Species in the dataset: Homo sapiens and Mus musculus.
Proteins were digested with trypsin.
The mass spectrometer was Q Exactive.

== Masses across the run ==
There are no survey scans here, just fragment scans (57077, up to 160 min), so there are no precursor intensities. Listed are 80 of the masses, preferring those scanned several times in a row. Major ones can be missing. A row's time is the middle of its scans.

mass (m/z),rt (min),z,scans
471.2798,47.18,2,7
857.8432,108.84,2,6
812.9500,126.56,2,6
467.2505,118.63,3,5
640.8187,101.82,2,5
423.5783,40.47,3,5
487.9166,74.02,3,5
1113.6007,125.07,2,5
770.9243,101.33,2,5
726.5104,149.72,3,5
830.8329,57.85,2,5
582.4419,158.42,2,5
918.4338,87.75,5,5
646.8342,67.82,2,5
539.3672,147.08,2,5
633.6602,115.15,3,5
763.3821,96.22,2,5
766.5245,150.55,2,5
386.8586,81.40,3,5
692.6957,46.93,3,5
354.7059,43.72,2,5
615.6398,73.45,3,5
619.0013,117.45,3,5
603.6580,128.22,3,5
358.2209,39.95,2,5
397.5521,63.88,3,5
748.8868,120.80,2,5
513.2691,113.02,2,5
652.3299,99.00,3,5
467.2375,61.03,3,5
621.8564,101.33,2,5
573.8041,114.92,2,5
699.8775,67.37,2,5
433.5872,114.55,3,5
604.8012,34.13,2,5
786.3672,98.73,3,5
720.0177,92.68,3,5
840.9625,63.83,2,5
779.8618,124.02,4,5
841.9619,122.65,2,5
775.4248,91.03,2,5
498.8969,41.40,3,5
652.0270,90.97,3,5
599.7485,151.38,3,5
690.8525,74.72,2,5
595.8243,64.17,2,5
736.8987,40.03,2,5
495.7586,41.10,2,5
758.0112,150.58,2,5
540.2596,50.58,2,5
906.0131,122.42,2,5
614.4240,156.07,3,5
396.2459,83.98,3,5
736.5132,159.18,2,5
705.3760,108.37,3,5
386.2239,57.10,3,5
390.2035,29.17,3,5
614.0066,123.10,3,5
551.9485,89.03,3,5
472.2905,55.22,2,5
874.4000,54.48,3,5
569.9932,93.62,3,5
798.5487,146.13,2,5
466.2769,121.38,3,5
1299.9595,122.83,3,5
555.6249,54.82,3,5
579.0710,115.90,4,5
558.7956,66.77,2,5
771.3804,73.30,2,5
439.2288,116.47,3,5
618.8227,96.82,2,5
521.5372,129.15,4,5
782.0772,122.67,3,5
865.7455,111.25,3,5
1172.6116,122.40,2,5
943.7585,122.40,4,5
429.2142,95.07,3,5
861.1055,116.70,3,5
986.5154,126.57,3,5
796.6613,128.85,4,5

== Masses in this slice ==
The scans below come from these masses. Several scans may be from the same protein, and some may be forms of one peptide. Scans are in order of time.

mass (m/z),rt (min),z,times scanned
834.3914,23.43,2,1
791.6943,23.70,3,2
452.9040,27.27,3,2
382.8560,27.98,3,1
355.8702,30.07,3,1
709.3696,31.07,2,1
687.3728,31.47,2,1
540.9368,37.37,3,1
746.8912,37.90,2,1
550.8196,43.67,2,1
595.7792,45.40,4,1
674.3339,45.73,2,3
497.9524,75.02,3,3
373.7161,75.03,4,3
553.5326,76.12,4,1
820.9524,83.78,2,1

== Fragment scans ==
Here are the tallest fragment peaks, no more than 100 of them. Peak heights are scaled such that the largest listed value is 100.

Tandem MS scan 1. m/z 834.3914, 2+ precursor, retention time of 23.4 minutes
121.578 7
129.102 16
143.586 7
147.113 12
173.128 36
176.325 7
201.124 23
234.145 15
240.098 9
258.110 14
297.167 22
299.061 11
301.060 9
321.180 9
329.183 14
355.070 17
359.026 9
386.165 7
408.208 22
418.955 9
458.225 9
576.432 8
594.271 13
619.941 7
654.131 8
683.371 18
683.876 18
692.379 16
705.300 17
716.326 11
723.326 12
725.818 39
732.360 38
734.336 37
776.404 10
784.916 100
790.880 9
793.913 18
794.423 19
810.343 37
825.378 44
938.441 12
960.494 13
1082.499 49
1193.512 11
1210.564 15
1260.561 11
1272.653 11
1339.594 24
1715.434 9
First choice: SLQEQGSKSEGESSSK (confident, 99%)
Peak annotations:
1082.499,y(11)
825.378,prec-H2O 2+
725.818,y(14)-NH3 2+
734.336,y(14) 2+
810.343,y(8)
173.128,a(2)
1339.594,y(13)
201.124,b(2)
408.208,y(4)
705.300,y(7)-H2O
129.102,y(1)-H2O
234.145,y(2)
1210.564,y(12)
329.183,b(3)
258.110,internal QE
594.271,y(6)
938.441,y(9)
723.326,y(7)
147.113,y(1)
1193.512,y(12)-NH3
1260.561,b(12)
790.880,y(15) 2+
458.225,b(4)
321.180,y(3)
240.098,internal QE-H2O
386.165,internal QEQ

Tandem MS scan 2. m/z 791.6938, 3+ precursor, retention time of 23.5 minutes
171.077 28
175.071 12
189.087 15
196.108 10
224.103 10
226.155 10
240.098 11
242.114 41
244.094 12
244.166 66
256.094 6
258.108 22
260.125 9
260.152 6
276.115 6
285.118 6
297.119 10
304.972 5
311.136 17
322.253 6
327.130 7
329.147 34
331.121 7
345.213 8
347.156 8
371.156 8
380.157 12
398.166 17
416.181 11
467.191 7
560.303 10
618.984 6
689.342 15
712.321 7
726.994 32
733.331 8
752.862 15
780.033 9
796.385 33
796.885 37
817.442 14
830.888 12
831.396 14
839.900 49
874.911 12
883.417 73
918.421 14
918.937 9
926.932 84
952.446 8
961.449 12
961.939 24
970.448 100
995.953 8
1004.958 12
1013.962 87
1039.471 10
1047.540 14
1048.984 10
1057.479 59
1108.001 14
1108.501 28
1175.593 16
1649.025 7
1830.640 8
First choice: ASTSSSSSSSSNQQTEKETNTPK (confident, 99%)
Peak annotations:
970.448,y(18) 2+
1013.962,y(19) 2+
926.932,y(17) 2+
883.417,y(16) 2+
244.166,y(2)
1057.479,y(20) 2+
839.900,y(15) 2+
242.114,b(3)-H2O
796.885,y(14) 2+ isotope
329.147,b(4)-H2O
796.385,y(14) 2+
1108.501,y(21) 2+ isotope
171.077,internal ST-H2O
961.939,y(18)-NH3 2+
1175.593,y(10)
752.862,y(13) 2+
189.087,internal ST
689.342,y(6)
918.421,y(17)-NH3 2+
817.442,y(7)
831.396,y(15)-H2O 2+ isotope
1047.540,y(9)
1108.001,y(21) 2+
961.449,y(18)-H2O 2+
1004.958,y(19)-H2O 2+
175.071,internal SS
830.888,y(15)-H2O 2+
874.911,y(16)-NH3 2+
416.181,b(5)-H2O
560.303,y(5)
226.155,y(2)-H2O
260.125,b(3)
345.213,y(3)
347.156,b(4)

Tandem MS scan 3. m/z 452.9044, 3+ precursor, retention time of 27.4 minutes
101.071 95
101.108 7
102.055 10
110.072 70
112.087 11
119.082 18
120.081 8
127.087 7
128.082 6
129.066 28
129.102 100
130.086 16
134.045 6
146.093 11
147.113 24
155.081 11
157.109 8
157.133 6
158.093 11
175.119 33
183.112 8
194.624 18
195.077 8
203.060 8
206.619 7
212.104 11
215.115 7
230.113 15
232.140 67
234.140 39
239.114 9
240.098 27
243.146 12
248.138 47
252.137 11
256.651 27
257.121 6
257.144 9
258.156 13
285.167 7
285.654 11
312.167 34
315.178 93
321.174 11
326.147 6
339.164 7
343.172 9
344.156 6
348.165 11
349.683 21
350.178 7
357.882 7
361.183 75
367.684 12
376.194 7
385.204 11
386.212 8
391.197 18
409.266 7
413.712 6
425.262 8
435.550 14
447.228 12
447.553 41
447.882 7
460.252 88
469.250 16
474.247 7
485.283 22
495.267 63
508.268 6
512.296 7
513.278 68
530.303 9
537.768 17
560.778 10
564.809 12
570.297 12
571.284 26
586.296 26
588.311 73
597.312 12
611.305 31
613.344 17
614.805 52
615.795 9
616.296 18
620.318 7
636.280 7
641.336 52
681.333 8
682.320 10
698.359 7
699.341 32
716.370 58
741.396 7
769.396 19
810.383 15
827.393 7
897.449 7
First choice: RTGPTQQQVEGR (confident, 99%)
Peak annotations:
101.071,imm Q
315.178,b(3)
460.252,y(4)
361.183,y(3)
588.311,y(5)
513.278,b(5)
232.140,y(2)
495.267,b(5)-H2O
716.370,y(6)
641.336,b(6)
248.138,b(5)-H2O 2+
312.167,b(6)-H2O 2+
175.119,y(1)
699.341,y(6)-NH3
571.284,y(5)-NH3
485.283,a(5)
349.683,y(6)-H2O 2+
769.396,b(7)
613.344,a(6)
230.113,internal TQ
258.156,b(2)
570.297,y(5)-H2O
447.228,prec-NH3 3+
158.093,b(3) 2+
112.087,imm R-NH3
285.654,y(5)-H2O 2+
212.104,internal TQ-H2O
321.174,b(6) 2+
155.081,internal GP
385.204,b(7) 2+
102.055,imm E
343.172,y(3)-H2O
257.144,b(5) 2+
157.109,y(1)-H2O
897.449,b(8)
350.178,y(6)-NH3 2+
127.087,internal GP-CO
698.359,y(6)-H2O
215.115,y(2)-NH3
827.393,y(7)-NH3
376.194,b(7)-H2O 2+
206.619,b(4) 2+
413.712,y(7)-H2O 2+
344.156,y(3)-NH3

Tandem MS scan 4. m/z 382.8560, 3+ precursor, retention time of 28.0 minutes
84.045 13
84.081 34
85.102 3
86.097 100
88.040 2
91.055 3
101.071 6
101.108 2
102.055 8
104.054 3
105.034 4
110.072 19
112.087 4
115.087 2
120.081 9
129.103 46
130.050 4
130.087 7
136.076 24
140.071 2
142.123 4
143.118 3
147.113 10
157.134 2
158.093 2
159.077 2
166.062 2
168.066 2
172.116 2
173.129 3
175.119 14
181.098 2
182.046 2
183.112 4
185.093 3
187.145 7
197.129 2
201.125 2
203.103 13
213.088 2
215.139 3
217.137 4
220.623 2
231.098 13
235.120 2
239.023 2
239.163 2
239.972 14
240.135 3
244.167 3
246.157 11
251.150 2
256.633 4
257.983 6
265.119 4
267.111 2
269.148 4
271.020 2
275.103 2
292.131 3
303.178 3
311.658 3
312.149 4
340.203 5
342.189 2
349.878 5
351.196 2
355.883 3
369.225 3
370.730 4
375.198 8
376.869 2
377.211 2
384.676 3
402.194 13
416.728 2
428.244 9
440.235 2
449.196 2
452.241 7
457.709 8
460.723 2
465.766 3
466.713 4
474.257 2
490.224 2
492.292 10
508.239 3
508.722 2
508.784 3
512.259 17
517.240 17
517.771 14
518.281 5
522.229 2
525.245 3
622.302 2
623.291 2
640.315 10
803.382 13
First choice: ITEYQHEAR (confident, 99%)
Peak annotations:
86.097,imm L/I
136.076,imm Y
110.072,imm H
512.259,y(4)
517.240,y(8) 2+
175.119,y(1)
231.098,internal TE
203.103,internal TE-CO
803.382,y(6)
84.045,imm E-H2O
402.194,y(6) 2+
246.157,y(2)
640.315,y(5)
375.198,y(3)
457.709,y(7)-H2O 2+
102.055,imm E
187.145,a(2)
101.071,imm Q
256.633,y(4) 2+
466.713,y(7) 2+
112.087,imm R-NH3
312.149,y(5)-NH3 2+
311.658,y(5)-H2O 2+
508.239,y(8)-H2O 2+
292.131,internal YQ
215.139,b(2)
197.129,b(2)-H2O
158.093,y(1)-NH3
623.291,y(5)-NH3
622.302,y(5)-H2O
508.722,y(8)-NH3 2+
213.088,internal TE-H2O
267.111,internal HE

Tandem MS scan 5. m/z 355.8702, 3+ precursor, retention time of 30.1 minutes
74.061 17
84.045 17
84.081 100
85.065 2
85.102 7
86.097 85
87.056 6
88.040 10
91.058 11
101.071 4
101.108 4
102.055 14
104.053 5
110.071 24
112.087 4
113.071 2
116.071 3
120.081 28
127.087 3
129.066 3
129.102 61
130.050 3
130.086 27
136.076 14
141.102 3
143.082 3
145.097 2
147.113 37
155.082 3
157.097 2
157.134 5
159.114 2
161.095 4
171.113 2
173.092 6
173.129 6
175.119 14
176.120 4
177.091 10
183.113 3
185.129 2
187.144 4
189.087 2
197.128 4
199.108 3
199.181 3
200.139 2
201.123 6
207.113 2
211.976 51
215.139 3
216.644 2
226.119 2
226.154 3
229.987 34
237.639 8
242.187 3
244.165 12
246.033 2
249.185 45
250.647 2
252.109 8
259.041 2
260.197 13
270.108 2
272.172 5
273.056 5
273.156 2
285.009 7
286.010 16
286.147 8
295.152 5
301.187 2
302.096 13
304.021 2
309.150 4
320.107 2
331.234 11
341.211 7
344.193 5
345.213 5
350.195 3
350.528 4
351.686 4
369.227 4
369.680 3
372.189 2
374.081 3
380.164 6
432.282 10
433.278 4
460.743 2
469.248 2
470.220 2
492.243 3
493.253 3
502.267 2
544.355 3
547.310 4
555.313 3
First choice: KKDFDTALK (confident, 99%)
Peak annotations:
84.081,imm K-NH3
86.097,imm L/I
129.102,b(2) 2+
147.113,y(1)
120.081,imm F
130.086,y(1)-NH3
74.061,y(1) 2+
260.197,y(2)
331.234,y(3)
432.282,y(4)
88.040,imm D
101.108,a(1)
309.150,b(5)-NH3 2+
547.310,y(5)
350.528,prec-NH3 3+ isotope
350.195,prec-NH3 3+
242.187,y(2)-H2O
460.743,y(8)-NH3 2+
502.267,b(4)-NH3
469.248,y(8) 2+
216.644,y(4) 2+

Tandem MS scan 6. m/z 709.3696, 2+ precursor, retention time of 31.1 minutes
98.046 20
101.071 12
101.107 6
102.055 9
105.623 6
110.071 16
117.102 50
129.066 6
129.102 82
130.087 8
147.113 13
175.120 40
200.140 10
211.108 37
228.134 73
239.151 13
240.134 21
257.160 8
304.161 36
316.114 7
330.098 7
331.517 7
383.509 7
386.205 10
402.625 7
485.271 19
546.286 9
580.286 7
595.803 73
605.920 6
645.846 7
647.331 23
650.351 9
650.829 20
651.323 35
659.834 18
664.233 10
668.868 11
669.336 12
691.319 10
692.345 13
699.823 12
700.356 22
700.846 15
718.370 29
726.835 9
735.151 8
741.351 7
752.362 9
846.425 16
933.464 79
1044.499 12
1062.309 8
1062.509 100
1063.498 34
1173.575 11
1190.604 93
First choice: VQKESQATLEER (confident, 99%)
Peak annotations:
1062.509,y(9)
1190.604,y(10)
933.464,y(8)
228.134,b(2)
595.803,y(10) 2+
175.120,y(1)
211.108,b(2)-NH3
304.161,y(2)
651.323,y(11)-NH3 2+
718.370,y(6)
647.331,y(5)
700.356,b(6)
650.829,y(11)-H2O 2+
485.271,b(4)
659.834,y(11) 2+
846.425,y(7)
700.846,prec-NH3 2+
101.071,imm Q
1044.499,y(9)-H2O
1173.575,y(10)-NH3
386.205,b(7) 2+
200.140,a(2)
546.286,y(4)
102.055,imm E
257.160,internal QK
101.107,imm K

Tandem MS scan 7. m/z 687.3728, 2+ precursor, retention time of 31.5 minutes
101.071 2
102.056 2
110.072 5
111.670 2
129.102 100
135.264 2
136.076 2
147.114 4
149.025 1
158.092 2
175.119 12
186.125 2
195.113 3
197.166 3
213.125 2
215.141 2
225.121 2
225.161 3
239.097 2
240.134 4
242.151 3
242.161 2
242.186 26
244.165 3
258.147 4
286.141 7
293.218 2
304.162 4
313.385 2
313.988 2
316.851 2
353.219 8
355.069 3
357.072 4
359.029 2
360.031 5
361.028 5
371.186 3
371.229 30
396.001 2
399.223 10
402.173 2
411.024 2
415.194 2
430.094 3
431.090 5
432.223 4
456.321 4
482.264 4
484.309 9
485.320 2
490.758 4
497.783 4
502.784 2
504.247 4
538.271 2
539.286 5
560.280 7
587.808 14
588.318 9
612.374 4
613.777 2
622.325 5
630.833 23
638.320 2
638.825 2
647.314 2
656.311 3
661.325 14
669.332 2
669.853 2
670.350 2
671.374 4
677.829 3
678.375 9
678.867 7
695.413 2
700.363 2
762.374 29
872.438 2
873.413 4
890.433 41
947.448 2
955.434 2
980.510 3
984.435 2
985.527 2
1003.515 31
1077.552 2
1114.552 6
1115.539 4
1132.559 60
First choice: LKEIQTTQQER (confident, 99%)
Peak annotations:
1132.559,y(9)
890.433,y(7)
1003.515,y(8)
371.229,b(3)
762.374,y(6)
242.186,b(2)
630.833,y(10) 2+
661.325,y(5)
175.119,y(1)
399.223,b(7)-NH3 2+
484.309,b(4)
353.219,b(3)-H2O
560.280,y(4)
1114.552,y(9)-H2O
432.223,y(3)
1115.539,y(9)-NH3
873.413,y(7)-NH3
612.374,b(5)
258.147,internal KE
456.321,a(4)
240.134,internal KE-H2O
304.162,y(2)
242.151,internal IQ
225.161,b(2)-NH3
695.413,b(6)-H2O
101.071,imm Q
158.092,y(1)-NH3
102.056,imm E
415.194,y(3)-NH3

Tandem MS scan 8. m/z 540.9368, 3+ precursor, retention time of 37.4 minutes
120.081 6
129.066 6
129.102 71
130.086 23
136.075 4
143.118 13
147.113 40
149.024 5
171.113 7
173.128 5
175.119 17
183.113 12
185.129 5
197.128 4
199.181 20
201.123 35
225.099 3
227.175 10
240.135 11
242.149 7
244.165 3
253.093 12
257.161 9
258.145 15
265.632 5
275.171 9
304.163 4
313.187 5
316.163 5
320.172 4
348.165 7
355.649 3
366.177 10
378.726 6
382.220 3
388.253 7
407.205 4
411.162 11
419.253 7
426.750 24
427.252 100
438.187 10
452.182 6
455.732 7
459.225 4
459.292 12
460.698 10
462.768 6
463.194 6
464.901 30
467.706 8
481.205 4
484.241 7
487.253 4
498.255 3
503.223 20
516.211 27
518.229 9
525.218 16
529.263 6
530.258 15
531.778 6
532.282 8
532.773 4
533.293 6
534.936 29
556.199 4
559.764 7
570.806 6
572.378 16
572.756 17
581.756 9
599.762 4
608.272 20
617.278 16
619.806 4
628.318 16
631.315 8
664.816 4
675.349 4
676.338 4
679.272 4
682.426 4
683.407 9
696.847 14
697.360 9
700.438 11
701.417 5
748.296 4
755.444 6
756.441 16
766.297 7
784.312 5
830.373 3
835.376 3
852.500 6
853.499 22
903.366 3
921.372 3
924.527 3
First choice: EVHDSESHQLALQK (confident, 99%)
Peak annotations:
129.102,y(1)-H2O
147.113,y(1)
201.123,a(2)
464.901,y(12) 3+
534.936,prec-H2O 3+
516.211,b(9)-H2O 2+
130.086,y(1)-NH3
608.272,b(11)-H2O 2+
572.756,b(10)-H2O 2+
617.278,b(11) 2+
525.218,b(9) 2+
628.318,y(11) 2+
572.378,y(5)
258.145,y(2)-NH3
696.847,y(12) 2+
459.292,y(4)
700.438,y(6)
366.177,b(3)
257.161,y(2)-H2O
683.407,y(6)-NH3
581.756,b(10) 2+
275.171,y(2)
388.253,y(3)
348.165,b(3)-H2O
419.253,y(7) 2+
766.297,b(7)-H2O
462.768,y(8) 2+
463.194,b(4)-H2O
570.806,y(10) 2+
452.182,b(8)-H2O 2+
313.187,internal QLA
784.312,b(7)
679.272,b(6)-H2O
619.806,y(11)-NH3 2+
664.816,b(12)-H2O 2+
481.205,b(4)
921.372,b(8)
924.527,y(8)
903.366,b(8)-H2O

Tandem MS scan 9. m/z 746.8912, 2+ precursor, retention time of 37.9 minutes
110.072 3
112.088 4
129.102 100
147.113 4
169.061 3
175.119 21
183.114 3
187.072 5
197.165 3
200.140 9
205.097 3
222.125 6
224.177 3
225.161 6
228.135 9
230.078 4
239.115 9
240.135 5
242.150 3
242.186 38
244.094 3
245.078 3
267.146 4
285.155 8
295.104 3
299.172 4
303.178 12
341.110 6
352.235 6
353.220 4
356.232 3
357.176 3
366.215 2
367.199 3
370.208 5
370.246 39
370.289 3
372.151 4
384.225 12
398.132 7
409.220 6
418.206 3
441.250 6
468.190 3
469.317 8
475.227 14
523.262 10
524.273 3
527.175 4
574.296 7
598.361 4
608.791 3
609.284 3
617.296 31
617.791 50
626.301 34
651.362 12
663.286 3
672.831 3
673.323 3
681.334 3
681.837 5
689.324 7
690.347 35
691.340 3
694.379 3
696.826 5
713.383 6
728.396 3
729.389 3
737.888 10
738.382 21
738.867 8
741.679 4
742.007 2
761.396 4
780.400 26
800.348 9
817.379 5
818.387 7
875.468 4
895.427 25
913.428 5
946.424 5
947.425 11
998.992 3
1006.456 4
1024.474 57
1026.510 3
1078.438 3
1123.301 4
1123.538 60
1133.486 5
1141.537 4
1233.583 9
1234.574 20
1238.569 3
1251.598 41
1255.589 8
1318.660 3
First choice: LKQVEDEKNSFR (confident, 99%)
Peak annotations:
1123.538,y(9)
1024.474,y(8)
617.791,y(10)-NH3 2+
1251.598,y(10)
370.246,b(3)
242.186,b(2)
690.347,y(11) 2+
626.301,y(10) 2+
617.296,y(10)-H2O 2+
780.400,y(6)
895.427,y(7)
175.119,y(1)
738.382,prec-NH3 2+
1234.574,y(10)-NH3
651.362,y(5)
737.888,prec-H2O 2+
523.262,y(4)
228.135,internal QV
1233.583,y(10)-H2O
200.140,internal QV-CO
469.317,b(4)
352.235,b(3)-H2O
409.220,y(3)
713.383,b(6)
225.161,b(2)-NH3
681.837,y(11)-NH3 2+
112.088,imm R-NH3
1006.456,y(8)-H2O
353.220,b(3)-NH3
598.361,b(5)
224.177,b(2)-H2O
1318.660,b(11)
357.176,internal QVE
245.078,internal ED
356.232,internal KQV
Another precursor seems to contribute: EGGDGEEQDVGDAGR (2+), giving b(2) 187.072, b(3) 244.094, y(3) 303.178, y(4) 418.206, y(5) 475.227, y(6) 574.296, y(7) 689.324, y(8) 817.379, y(9) 946.424

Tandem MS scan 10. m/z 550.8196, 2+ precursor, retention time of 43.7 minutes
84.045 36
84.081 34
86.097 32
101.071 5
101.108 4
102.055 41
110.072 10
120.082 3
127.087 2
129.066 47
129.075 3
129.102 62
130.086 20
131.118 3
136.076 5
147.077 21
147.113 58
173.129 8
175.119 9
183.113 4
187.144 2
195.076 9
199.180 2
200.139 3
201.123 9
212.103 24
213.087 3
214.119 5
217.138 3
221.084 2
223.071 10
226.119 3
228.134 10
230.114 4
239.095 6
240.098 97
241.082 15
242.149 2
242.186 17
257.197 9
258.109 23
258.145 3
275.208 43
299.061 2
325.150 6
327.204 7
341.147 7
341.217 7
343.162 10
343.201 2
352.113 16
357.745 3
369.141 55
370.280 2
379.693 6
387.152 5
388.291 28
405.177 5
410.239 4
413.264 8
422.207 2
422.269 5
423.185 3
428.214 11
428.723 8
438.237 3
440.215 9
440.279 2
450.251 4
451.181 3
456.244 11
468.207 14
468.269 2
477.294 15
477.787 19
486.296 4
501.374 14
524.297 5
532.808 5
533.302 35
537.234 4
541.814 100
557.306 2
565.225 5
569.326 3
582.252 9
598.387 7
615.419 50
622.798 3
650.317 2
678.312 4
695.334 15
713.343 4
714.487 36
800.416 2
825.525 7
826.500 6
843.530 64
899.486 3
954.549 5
First choice: EQEVNILKK (confident, 99%)
Peak annotations:
541.814,prec-H2O 2+
240.098,b(2)-H2O
843.530,y(7)
129.102,y(1)-H2O
147.113,y(1)
369.141,b(3)-H2O
615.419,y(5)
275.208,y(2)
102.055,a(1)
84.045,imm E-H2O
714.487,y(6)
84.081,imm K-NH3
86.097,imm L/I
388.291,y(3)
258.109,b(2)
130.086,y(1)-NH3
477.787,y(8)-NH3 2+
242.186,internal LK
477.294,y(8)-H2O 2+
241.082,b(2)-NH3
695.334,b(6)-H2O
468.207,b(4)-H2O
501.374,y(4)
456.244,internal EVNI
343.162,internal EVN
228.134,internal NI
582.252,b(5)-H2O
257.197,y(2)-H2O
413.264,y(7)-H2O 2+
598.387,y(5)-NH3
825.525,y(7)-H2O
327.204,internal VNI
341.217,internal NIL
325.150,internal EVN-H2O
826.500,y(7)-NH3
422.269,y(7) 2+
387.152,b(3)
101.071,imm Q
214.119,internal VN
486.296,y(8) 2+
230.114,a(2)
713.343,b(6)
101.108,imm K
200.139,internal NI-CO
357.745,y(6) 2+
370.280,y(3)-H2O

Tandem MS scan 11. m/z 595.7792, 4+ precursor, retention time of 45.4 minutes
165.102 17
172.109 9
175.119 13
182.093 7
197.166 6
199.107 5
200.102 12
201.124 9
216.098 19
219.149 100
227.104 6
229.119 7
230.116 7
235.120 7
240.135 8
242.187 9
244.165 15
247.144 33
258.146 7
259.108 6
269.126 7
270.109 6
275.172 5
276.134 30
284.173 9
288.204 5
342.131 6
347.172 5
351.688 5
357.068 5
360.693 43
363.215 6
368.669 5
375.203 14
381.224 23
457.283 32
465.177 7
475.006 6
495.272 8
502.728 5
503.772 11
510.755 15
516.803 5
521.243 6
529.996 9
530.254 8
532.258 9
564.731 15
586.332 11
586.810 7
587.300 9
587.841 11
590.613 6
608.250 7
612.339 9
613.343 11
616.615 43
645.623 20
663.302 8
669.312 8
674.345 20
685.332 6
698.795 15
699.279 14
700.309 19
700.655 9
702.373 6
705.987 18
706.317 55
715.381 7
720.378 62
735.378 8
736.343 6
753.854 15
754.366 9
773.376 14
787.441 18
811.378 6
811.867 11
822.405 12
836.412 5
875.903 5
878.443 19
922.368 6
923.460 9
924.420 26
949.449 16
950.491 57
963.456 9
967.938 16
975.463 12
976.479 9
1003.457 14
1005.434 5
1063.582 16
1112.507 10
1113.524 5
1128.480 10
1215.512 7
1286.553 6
First choice: VFQASPEDHEKYGGDPQNPHK (confident, 99%)
Peak annotations:
219.149,a(2)
720.378,y(6)
616.615,y(16) 3+
360.693,y(6) 2+
247.144,b(2)
924.420,y(16) 2+
381.224,y(3)
645.623,y(17) 3+
949.449,y(9)
967.938,y(17) 2+
753.854,y(13) 2+
1003.457,y(18) 2+
375.203,b(3)
1112.507,y(10)
284.173,y(2)
495.272,y(4)
669.312,y(18) 3+
270.109,internal GDP
811.378,y(14) 2+
685.332,y(12) 2+
342.131,internal PED
363.215,y(3)-H2O
347.172,internal FQA
875.903,y(15) 2+

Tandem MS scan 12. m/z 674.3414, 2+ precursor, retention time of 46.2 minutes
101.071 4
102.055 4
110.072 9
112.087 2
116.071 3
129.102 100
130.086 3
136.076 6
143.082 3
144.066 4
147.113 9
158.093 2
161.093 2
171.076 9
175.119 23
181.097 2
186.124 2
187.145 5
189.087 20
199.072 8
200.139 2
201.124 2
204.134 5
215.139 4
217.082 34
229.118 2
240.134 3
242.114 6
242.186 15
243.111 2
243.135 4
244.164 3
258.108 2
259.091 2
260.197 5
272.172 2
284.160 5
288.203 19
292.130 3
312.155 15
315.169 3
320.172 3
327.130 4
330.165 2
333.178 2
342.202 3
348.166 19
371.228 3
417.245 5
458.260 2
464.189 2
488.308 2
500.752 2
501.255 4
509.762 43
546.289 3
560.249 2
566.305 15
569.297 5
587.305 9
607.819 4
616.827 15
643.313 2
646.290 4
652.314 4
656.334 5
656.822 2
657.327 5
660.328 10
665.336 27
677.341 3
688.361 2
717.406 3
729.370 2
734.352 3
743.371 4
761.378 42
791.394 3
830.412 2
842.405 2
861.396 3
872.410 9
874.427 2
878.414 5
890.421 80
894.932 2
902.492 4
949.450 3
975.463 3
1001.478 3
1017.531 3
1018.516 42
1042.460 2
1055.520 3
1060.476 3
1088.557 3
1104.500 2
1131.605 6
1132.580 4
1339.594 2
First choice: DTLKETNEELR (confident, 99%)
Peak annotations:
890.421,y(7)
509.762,y(8) 2+
1018.516,y(8)
761.378,y(6)
217.082,b(2)
665.336,prec-H2O 2+
175.119,y(1)
189.087,a(2)
288.203,y(2)
312.155,b(3)-H2O
242.186,internal LK
566.305,y(9) 2+
616.827,y(10) 2+
660.328,y(5)
587.305,b(5)
872.410,y(7)-H2O
199.072,b(2)-H2O
1131.605,y(9)
417.245,y(3)
569.297,b(5)-H2O
187.145,internal TL-CO
215.139,internal TL
102.055,imm E
743.371,y(6)-H2O
243.135,internal EL
607.819,y(10)-H2O 2+
546.289,y(4)
371.228,internal LKE
1060.476,b(9)
500.752,y(8)-H2O 2+
259.091,internal EE
112.087,imm R-NH3
458.260,b(4)
330.165,b(3)
1042.460,b(9)-H2O
158.093,y(1)-NH3

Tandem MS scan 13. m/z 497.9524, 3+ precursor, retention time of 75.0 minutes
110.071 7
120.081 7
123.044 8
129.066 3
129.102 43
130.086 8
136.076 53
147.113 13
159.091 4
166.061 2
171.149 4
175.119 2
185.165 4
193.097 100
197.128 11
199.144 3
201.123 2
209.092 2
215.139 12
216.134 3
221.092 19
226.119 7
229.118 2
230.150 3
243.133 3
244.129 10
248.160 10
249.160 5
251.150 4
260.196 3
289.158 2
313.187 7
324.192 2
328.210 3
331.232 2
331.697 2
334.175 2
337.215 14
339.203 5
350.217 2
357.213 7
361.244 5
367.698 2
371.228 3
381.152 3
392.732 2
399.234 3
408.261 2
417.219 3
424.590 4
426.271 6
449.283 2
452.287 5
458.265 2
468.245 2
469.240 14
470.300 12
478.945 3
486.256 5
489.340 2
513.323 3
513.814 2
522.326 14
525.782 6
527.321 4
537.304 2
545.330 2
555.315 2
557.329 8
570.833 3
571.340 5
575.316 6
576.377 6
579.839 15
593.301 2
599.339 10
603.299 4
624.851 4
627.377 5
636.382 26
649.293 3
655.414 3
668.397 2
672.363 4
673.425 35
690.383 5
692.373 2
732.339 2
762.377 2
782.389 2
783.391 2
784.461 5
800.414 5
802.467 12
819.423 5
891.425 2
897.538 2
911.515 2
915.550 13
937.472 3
First choice: GYLDKLEPSKITK (confident, 99%)
Peak annotations:
193.097,a(2)
136.076,imm Y
129.102,y(1)-H2O
673.425,y(6)
636.382,y(11) 2+
221.092,b(2)
579.839,y(10) 2+
337.215,y(6) 2+
522.326,y(9) 2+
147.113,y(1)
915.550,y(8)
802.467,y(7)
470.300,internal LDKL
215.139,internal IT
197.128,internal IT-H2O
244.129,internal DK
248.160,y(2)
130.086,y(1)-NH3
357.213,internal LDK
313.187,internal PSK
426.271,internal PSKI
576.377,y(5)
627.377,y(11)-H2O 2+
690.383,b(6)
784.461,y(7)-H2O
819.423,b(7)
361.244,y(3)
486.256,internal DKLE
527.321,internal PSKIT
424.590,y(11) 3+
478.945,y(12) 3+
216.134,internal SK
328.210,y(6)-H2O 2+
655.414,y(6)-H2O
243.133,internal LE
570.833,y(10)-H2O 2+
371.228,internal KLE
230.150,y(2)-H2O
513.323,y(9)-H2O 2+
489.340,y(4)
334.175,b(3)
392.732,y(7)-H2O 2+
229.118,internal LD
513.814,y(9)-NH3 2+
897.538,y(8)-H2O
201.123,internal LD-CO

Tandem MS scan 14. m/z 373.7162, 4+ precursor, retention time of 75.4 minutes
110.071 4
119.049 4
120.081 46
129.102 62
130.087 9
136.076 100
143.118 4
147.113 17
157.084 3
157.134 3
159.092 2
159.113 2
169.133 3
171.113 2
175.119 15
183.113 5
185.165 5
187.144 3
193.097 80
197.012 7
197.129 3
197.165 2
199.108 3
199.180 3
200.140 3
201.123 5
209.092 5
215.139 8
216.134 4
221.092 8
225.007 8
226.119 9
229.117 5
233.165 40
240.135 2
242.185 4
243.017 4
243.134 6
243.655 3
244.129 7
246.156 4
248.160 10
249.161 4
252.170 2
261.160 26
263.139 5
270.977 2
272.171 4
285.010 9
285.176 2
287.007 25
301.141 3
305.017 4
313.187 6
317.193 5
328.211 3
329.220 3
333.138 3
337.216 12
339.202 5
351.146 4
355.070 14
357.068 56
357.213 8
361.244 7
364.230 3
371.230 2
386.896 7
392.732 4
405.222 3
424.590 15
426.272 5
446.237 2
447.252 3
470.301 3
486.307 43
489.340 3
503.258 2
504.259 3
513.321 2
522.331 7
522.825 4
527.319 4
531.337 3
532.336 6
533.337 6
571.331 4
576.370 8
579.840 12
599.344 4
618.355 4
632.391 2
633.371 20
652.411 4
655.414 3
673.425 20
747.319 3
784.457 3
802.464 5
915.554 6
Same neutral mass as scan 13, at another charge and at about the same time. The peaks in common include scan 13's y(5), y(6), y(6) 2+, y(7), y(8), y(9) 2+, y(10) 2+ and y(11) 3+.
First choice: GYLDKLEPSKITK (confident, 99%)
Peak annotations:
136.076,imm Y
193.097,a(2)
129.102,y(1)-H2O
673.425,y(6)
147.113,y(1)
424.590,y(11) 3+
579.840,y(10) 2+
337.216,y(6) 2+
248.160,y(2)
130.087,y(1)-NH3
357.213,internal LDK
576.370,y(5)
221.092,b(2)
522.331,y(9) 2+
361.244,y(3)
386.896,y(10) 3+
915.554,y(8)
313.187,internal PSK
426.272,internal PSKI
802.464,y(7)
392.732,y(7)-H2O 2+
527.319,internal PSKIT
571.331,y(10)-NH3 2+
328.211,y(6)-H2O 2+
489.340,y(4)
784.457,y(7)-H2O
655.414,y(6)-H2O
329.220,internal SKI
513.321,y(9)-H2O 2+
371.230,internal KLE
Another precursor seems to contribute: LKIDFGEAAR (3+), giving y(1) 175.119, b(2) 242.185, y(2) 246.156, y(3) 317.193, y(4) 446.237, b(4) 470.301, y(5) 503.258

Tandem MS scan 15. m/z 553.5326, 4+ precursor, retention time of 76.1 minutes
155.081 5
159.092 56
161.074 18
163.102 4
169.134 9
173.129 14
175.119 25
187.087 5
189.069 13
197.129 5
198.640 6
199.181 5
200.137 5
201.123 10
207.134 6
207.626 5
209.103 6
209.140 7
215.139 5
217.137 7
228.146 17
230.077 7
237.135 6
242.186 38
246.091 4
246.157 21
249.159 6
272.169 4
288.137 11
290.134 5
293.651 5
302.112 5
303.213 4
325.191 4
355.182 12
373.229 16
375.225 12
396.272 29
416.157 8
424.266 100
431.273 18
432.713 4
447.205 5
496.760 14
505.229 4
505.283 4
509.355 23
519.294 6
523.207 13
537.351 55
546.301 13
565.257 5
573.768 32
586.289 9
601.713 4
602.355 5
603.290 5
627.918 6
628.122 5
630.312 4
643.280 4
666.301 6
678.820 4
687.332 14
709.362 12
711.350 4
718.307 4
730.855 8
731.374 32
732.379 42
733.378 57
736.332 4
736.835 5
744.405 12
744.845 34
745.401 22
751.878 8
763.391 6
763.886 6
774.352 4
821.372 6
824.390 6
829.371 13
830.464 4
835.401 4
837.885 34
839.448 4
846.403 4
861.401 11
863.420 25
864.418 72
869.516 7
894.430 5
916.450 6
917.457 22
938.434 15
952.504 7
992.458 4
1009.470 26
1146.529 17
First choice: RAPVIWDNIHANDYDQKR (confident, 99%)
Peak annotations:
424.266,b(4)
159.092,imm W
537.351,b(5)
744.845,y(12) 2+
837.885,y(13) 2+
573.768,y(9) 2+
396.272,a(4)
1009.470,y(8)
175.119,y(1)
509.355,a(5)
431.273,y(3)
1146.529,y(9)
228.146,b(2)
938.434,y(7)
687.332,y(11) 2+
546.301,y(4)
829.371,y(13)-NH3 2+
709.362,y(5)
355.182,y(5) 2+
169.134,internal PV-CO
751.878,b(13) 2+
416.157,internal WDN
952.504,b(8)
230.077,internal DN
824.390,y(6)
209.103,internal HA
207.626,y(3)-NH3 2+
894.430,y(14) 2+
736.835,y(12)-NH3 2+ isotope
565.257,y(9)-NH3 2+
197.129,internal PV
302.112,internal WD
303.213,y(2)
736.332,y(12)-NH3 2+
163.102,b(3) 2+
630.312,y(10) 2+
678.820,y(11)-NH3 2+

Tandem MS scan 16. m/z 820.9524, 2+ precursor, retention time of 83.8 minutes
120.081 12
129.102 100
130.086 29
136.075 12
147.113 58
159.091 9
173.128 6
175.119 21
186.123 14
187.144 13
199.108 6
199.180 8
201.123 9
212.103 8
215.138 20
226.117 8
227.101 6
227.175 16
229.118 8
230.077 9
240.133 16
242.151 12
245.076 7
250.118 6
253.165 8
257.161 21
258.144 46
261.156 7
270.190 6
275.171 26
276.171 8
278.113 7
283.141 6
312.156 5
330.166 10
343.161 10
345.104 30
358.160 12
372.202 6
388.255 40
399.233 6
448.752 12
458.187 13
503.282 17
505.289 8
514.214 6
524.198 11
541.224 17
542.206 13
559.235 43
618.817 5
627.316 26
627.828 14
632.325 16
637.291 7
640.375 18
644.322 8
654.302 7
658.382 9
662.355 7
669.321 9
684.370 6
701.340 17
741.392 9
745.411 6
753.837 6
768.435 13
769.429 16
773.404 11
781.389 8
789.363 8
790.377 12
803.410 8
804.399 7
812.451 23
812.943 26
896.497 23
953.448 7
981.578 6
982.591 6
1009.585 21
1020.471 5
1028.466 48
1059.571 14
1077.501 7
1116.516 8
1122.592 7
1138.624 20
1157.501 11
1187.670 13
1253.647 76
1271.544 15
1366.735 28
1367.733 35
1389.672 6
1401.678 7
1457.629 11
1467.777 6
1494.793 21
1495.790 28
First choice: IRELQQQIEDLQK (confident, 99%)
Peak annotations:
129.102,y(1)-H2O
1253.647,b(10)
147.113,y(1)
258.144,y(2)-NH3
388.255,y(3)
1367.733,b(11) isotope
130.086,y(1)-NH3
1495.790,b(12) isotope
1366.735,b(11)
275.171,y(2)
896.497,b(7)
1494.793,b(12)
1009.585,b(8)
257.161,y(2)-H2O
1138.624,b(9)
640.375,b(5)
503.282,y(4)
632.325,y(5)
768.435,b(6)
448.752,b(7) 2+
358.160,internal IED
253.165,b(2)-NH3
505.289,b(8) 2+
270.190,b(2)
399.233,b(3)
981.578,a(8)
745.411,y(6)
618.817,b(10)-NH3 2+
Another precursor seems to contribute: GKWNEPFDETYTR (2+), giving y(1) 175.119, b(2) 186.123, b(3) 372.202, y(5) 669.321, y(8) 1028.466, y(11) 1457.629

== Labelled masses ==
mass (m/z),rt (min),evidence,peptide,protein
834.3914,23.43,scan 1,SLQEQGSKSEGESSSK,HOOK1
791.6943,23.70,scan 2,ASTSSSSSSSSNQQTEKETNTPK,UBE2E1
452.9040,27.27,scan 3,RTGPTQQQVEGR,MCRIP2
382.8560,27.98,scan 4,ITEYQHEAR,INTS13
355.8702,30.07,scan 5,KKDFDTALK,STIP1
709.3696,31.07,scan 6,VQKESQATLEER,OGA
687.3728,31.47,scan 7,LKEIQTTQQER,BUB1B
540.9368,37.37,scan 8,EVHDSESHQLALQK,CDC42BPB
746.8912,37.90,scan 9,LKQVEDEKNSFR,MYH9
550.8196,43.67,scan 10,EQEVNILKK,MYH9
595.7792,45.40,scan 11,VFQASPEDHEKYGGDPQNPHK,MRPL30
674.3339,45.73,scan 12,DTLKETNEELR,HOOK1
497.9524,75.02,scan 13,GYLDKLEPSKITK,ATP5F1A
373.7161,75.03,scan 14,GYLDKLEPSKITK,ATP5F1A
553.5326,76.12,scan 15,RAPVIWDNIHANDYDQKR,OGA
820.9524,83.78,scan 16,IRELQQQIEDLQK,HOOK1

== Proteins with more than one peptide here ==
- Scans 1, 12 and 16: 3 peptides of Protein Hook homolog 1 (HOOK1, Q9UJC3). These scans cover residues 421-431 and 517-545 of its 728 residues.
- Scans 6 and 15: 2 peptides of Protein O-GlcNAcase (OGA, O60502). These scans cover residues 2-13 and 273-290 of its 916 residues.
- Scans 9 and 10: 2 peptides of Myosin-9 (MYH9, P35579). These scans cover residues 1166-1174 and 1331-1342 of its 1960 residues.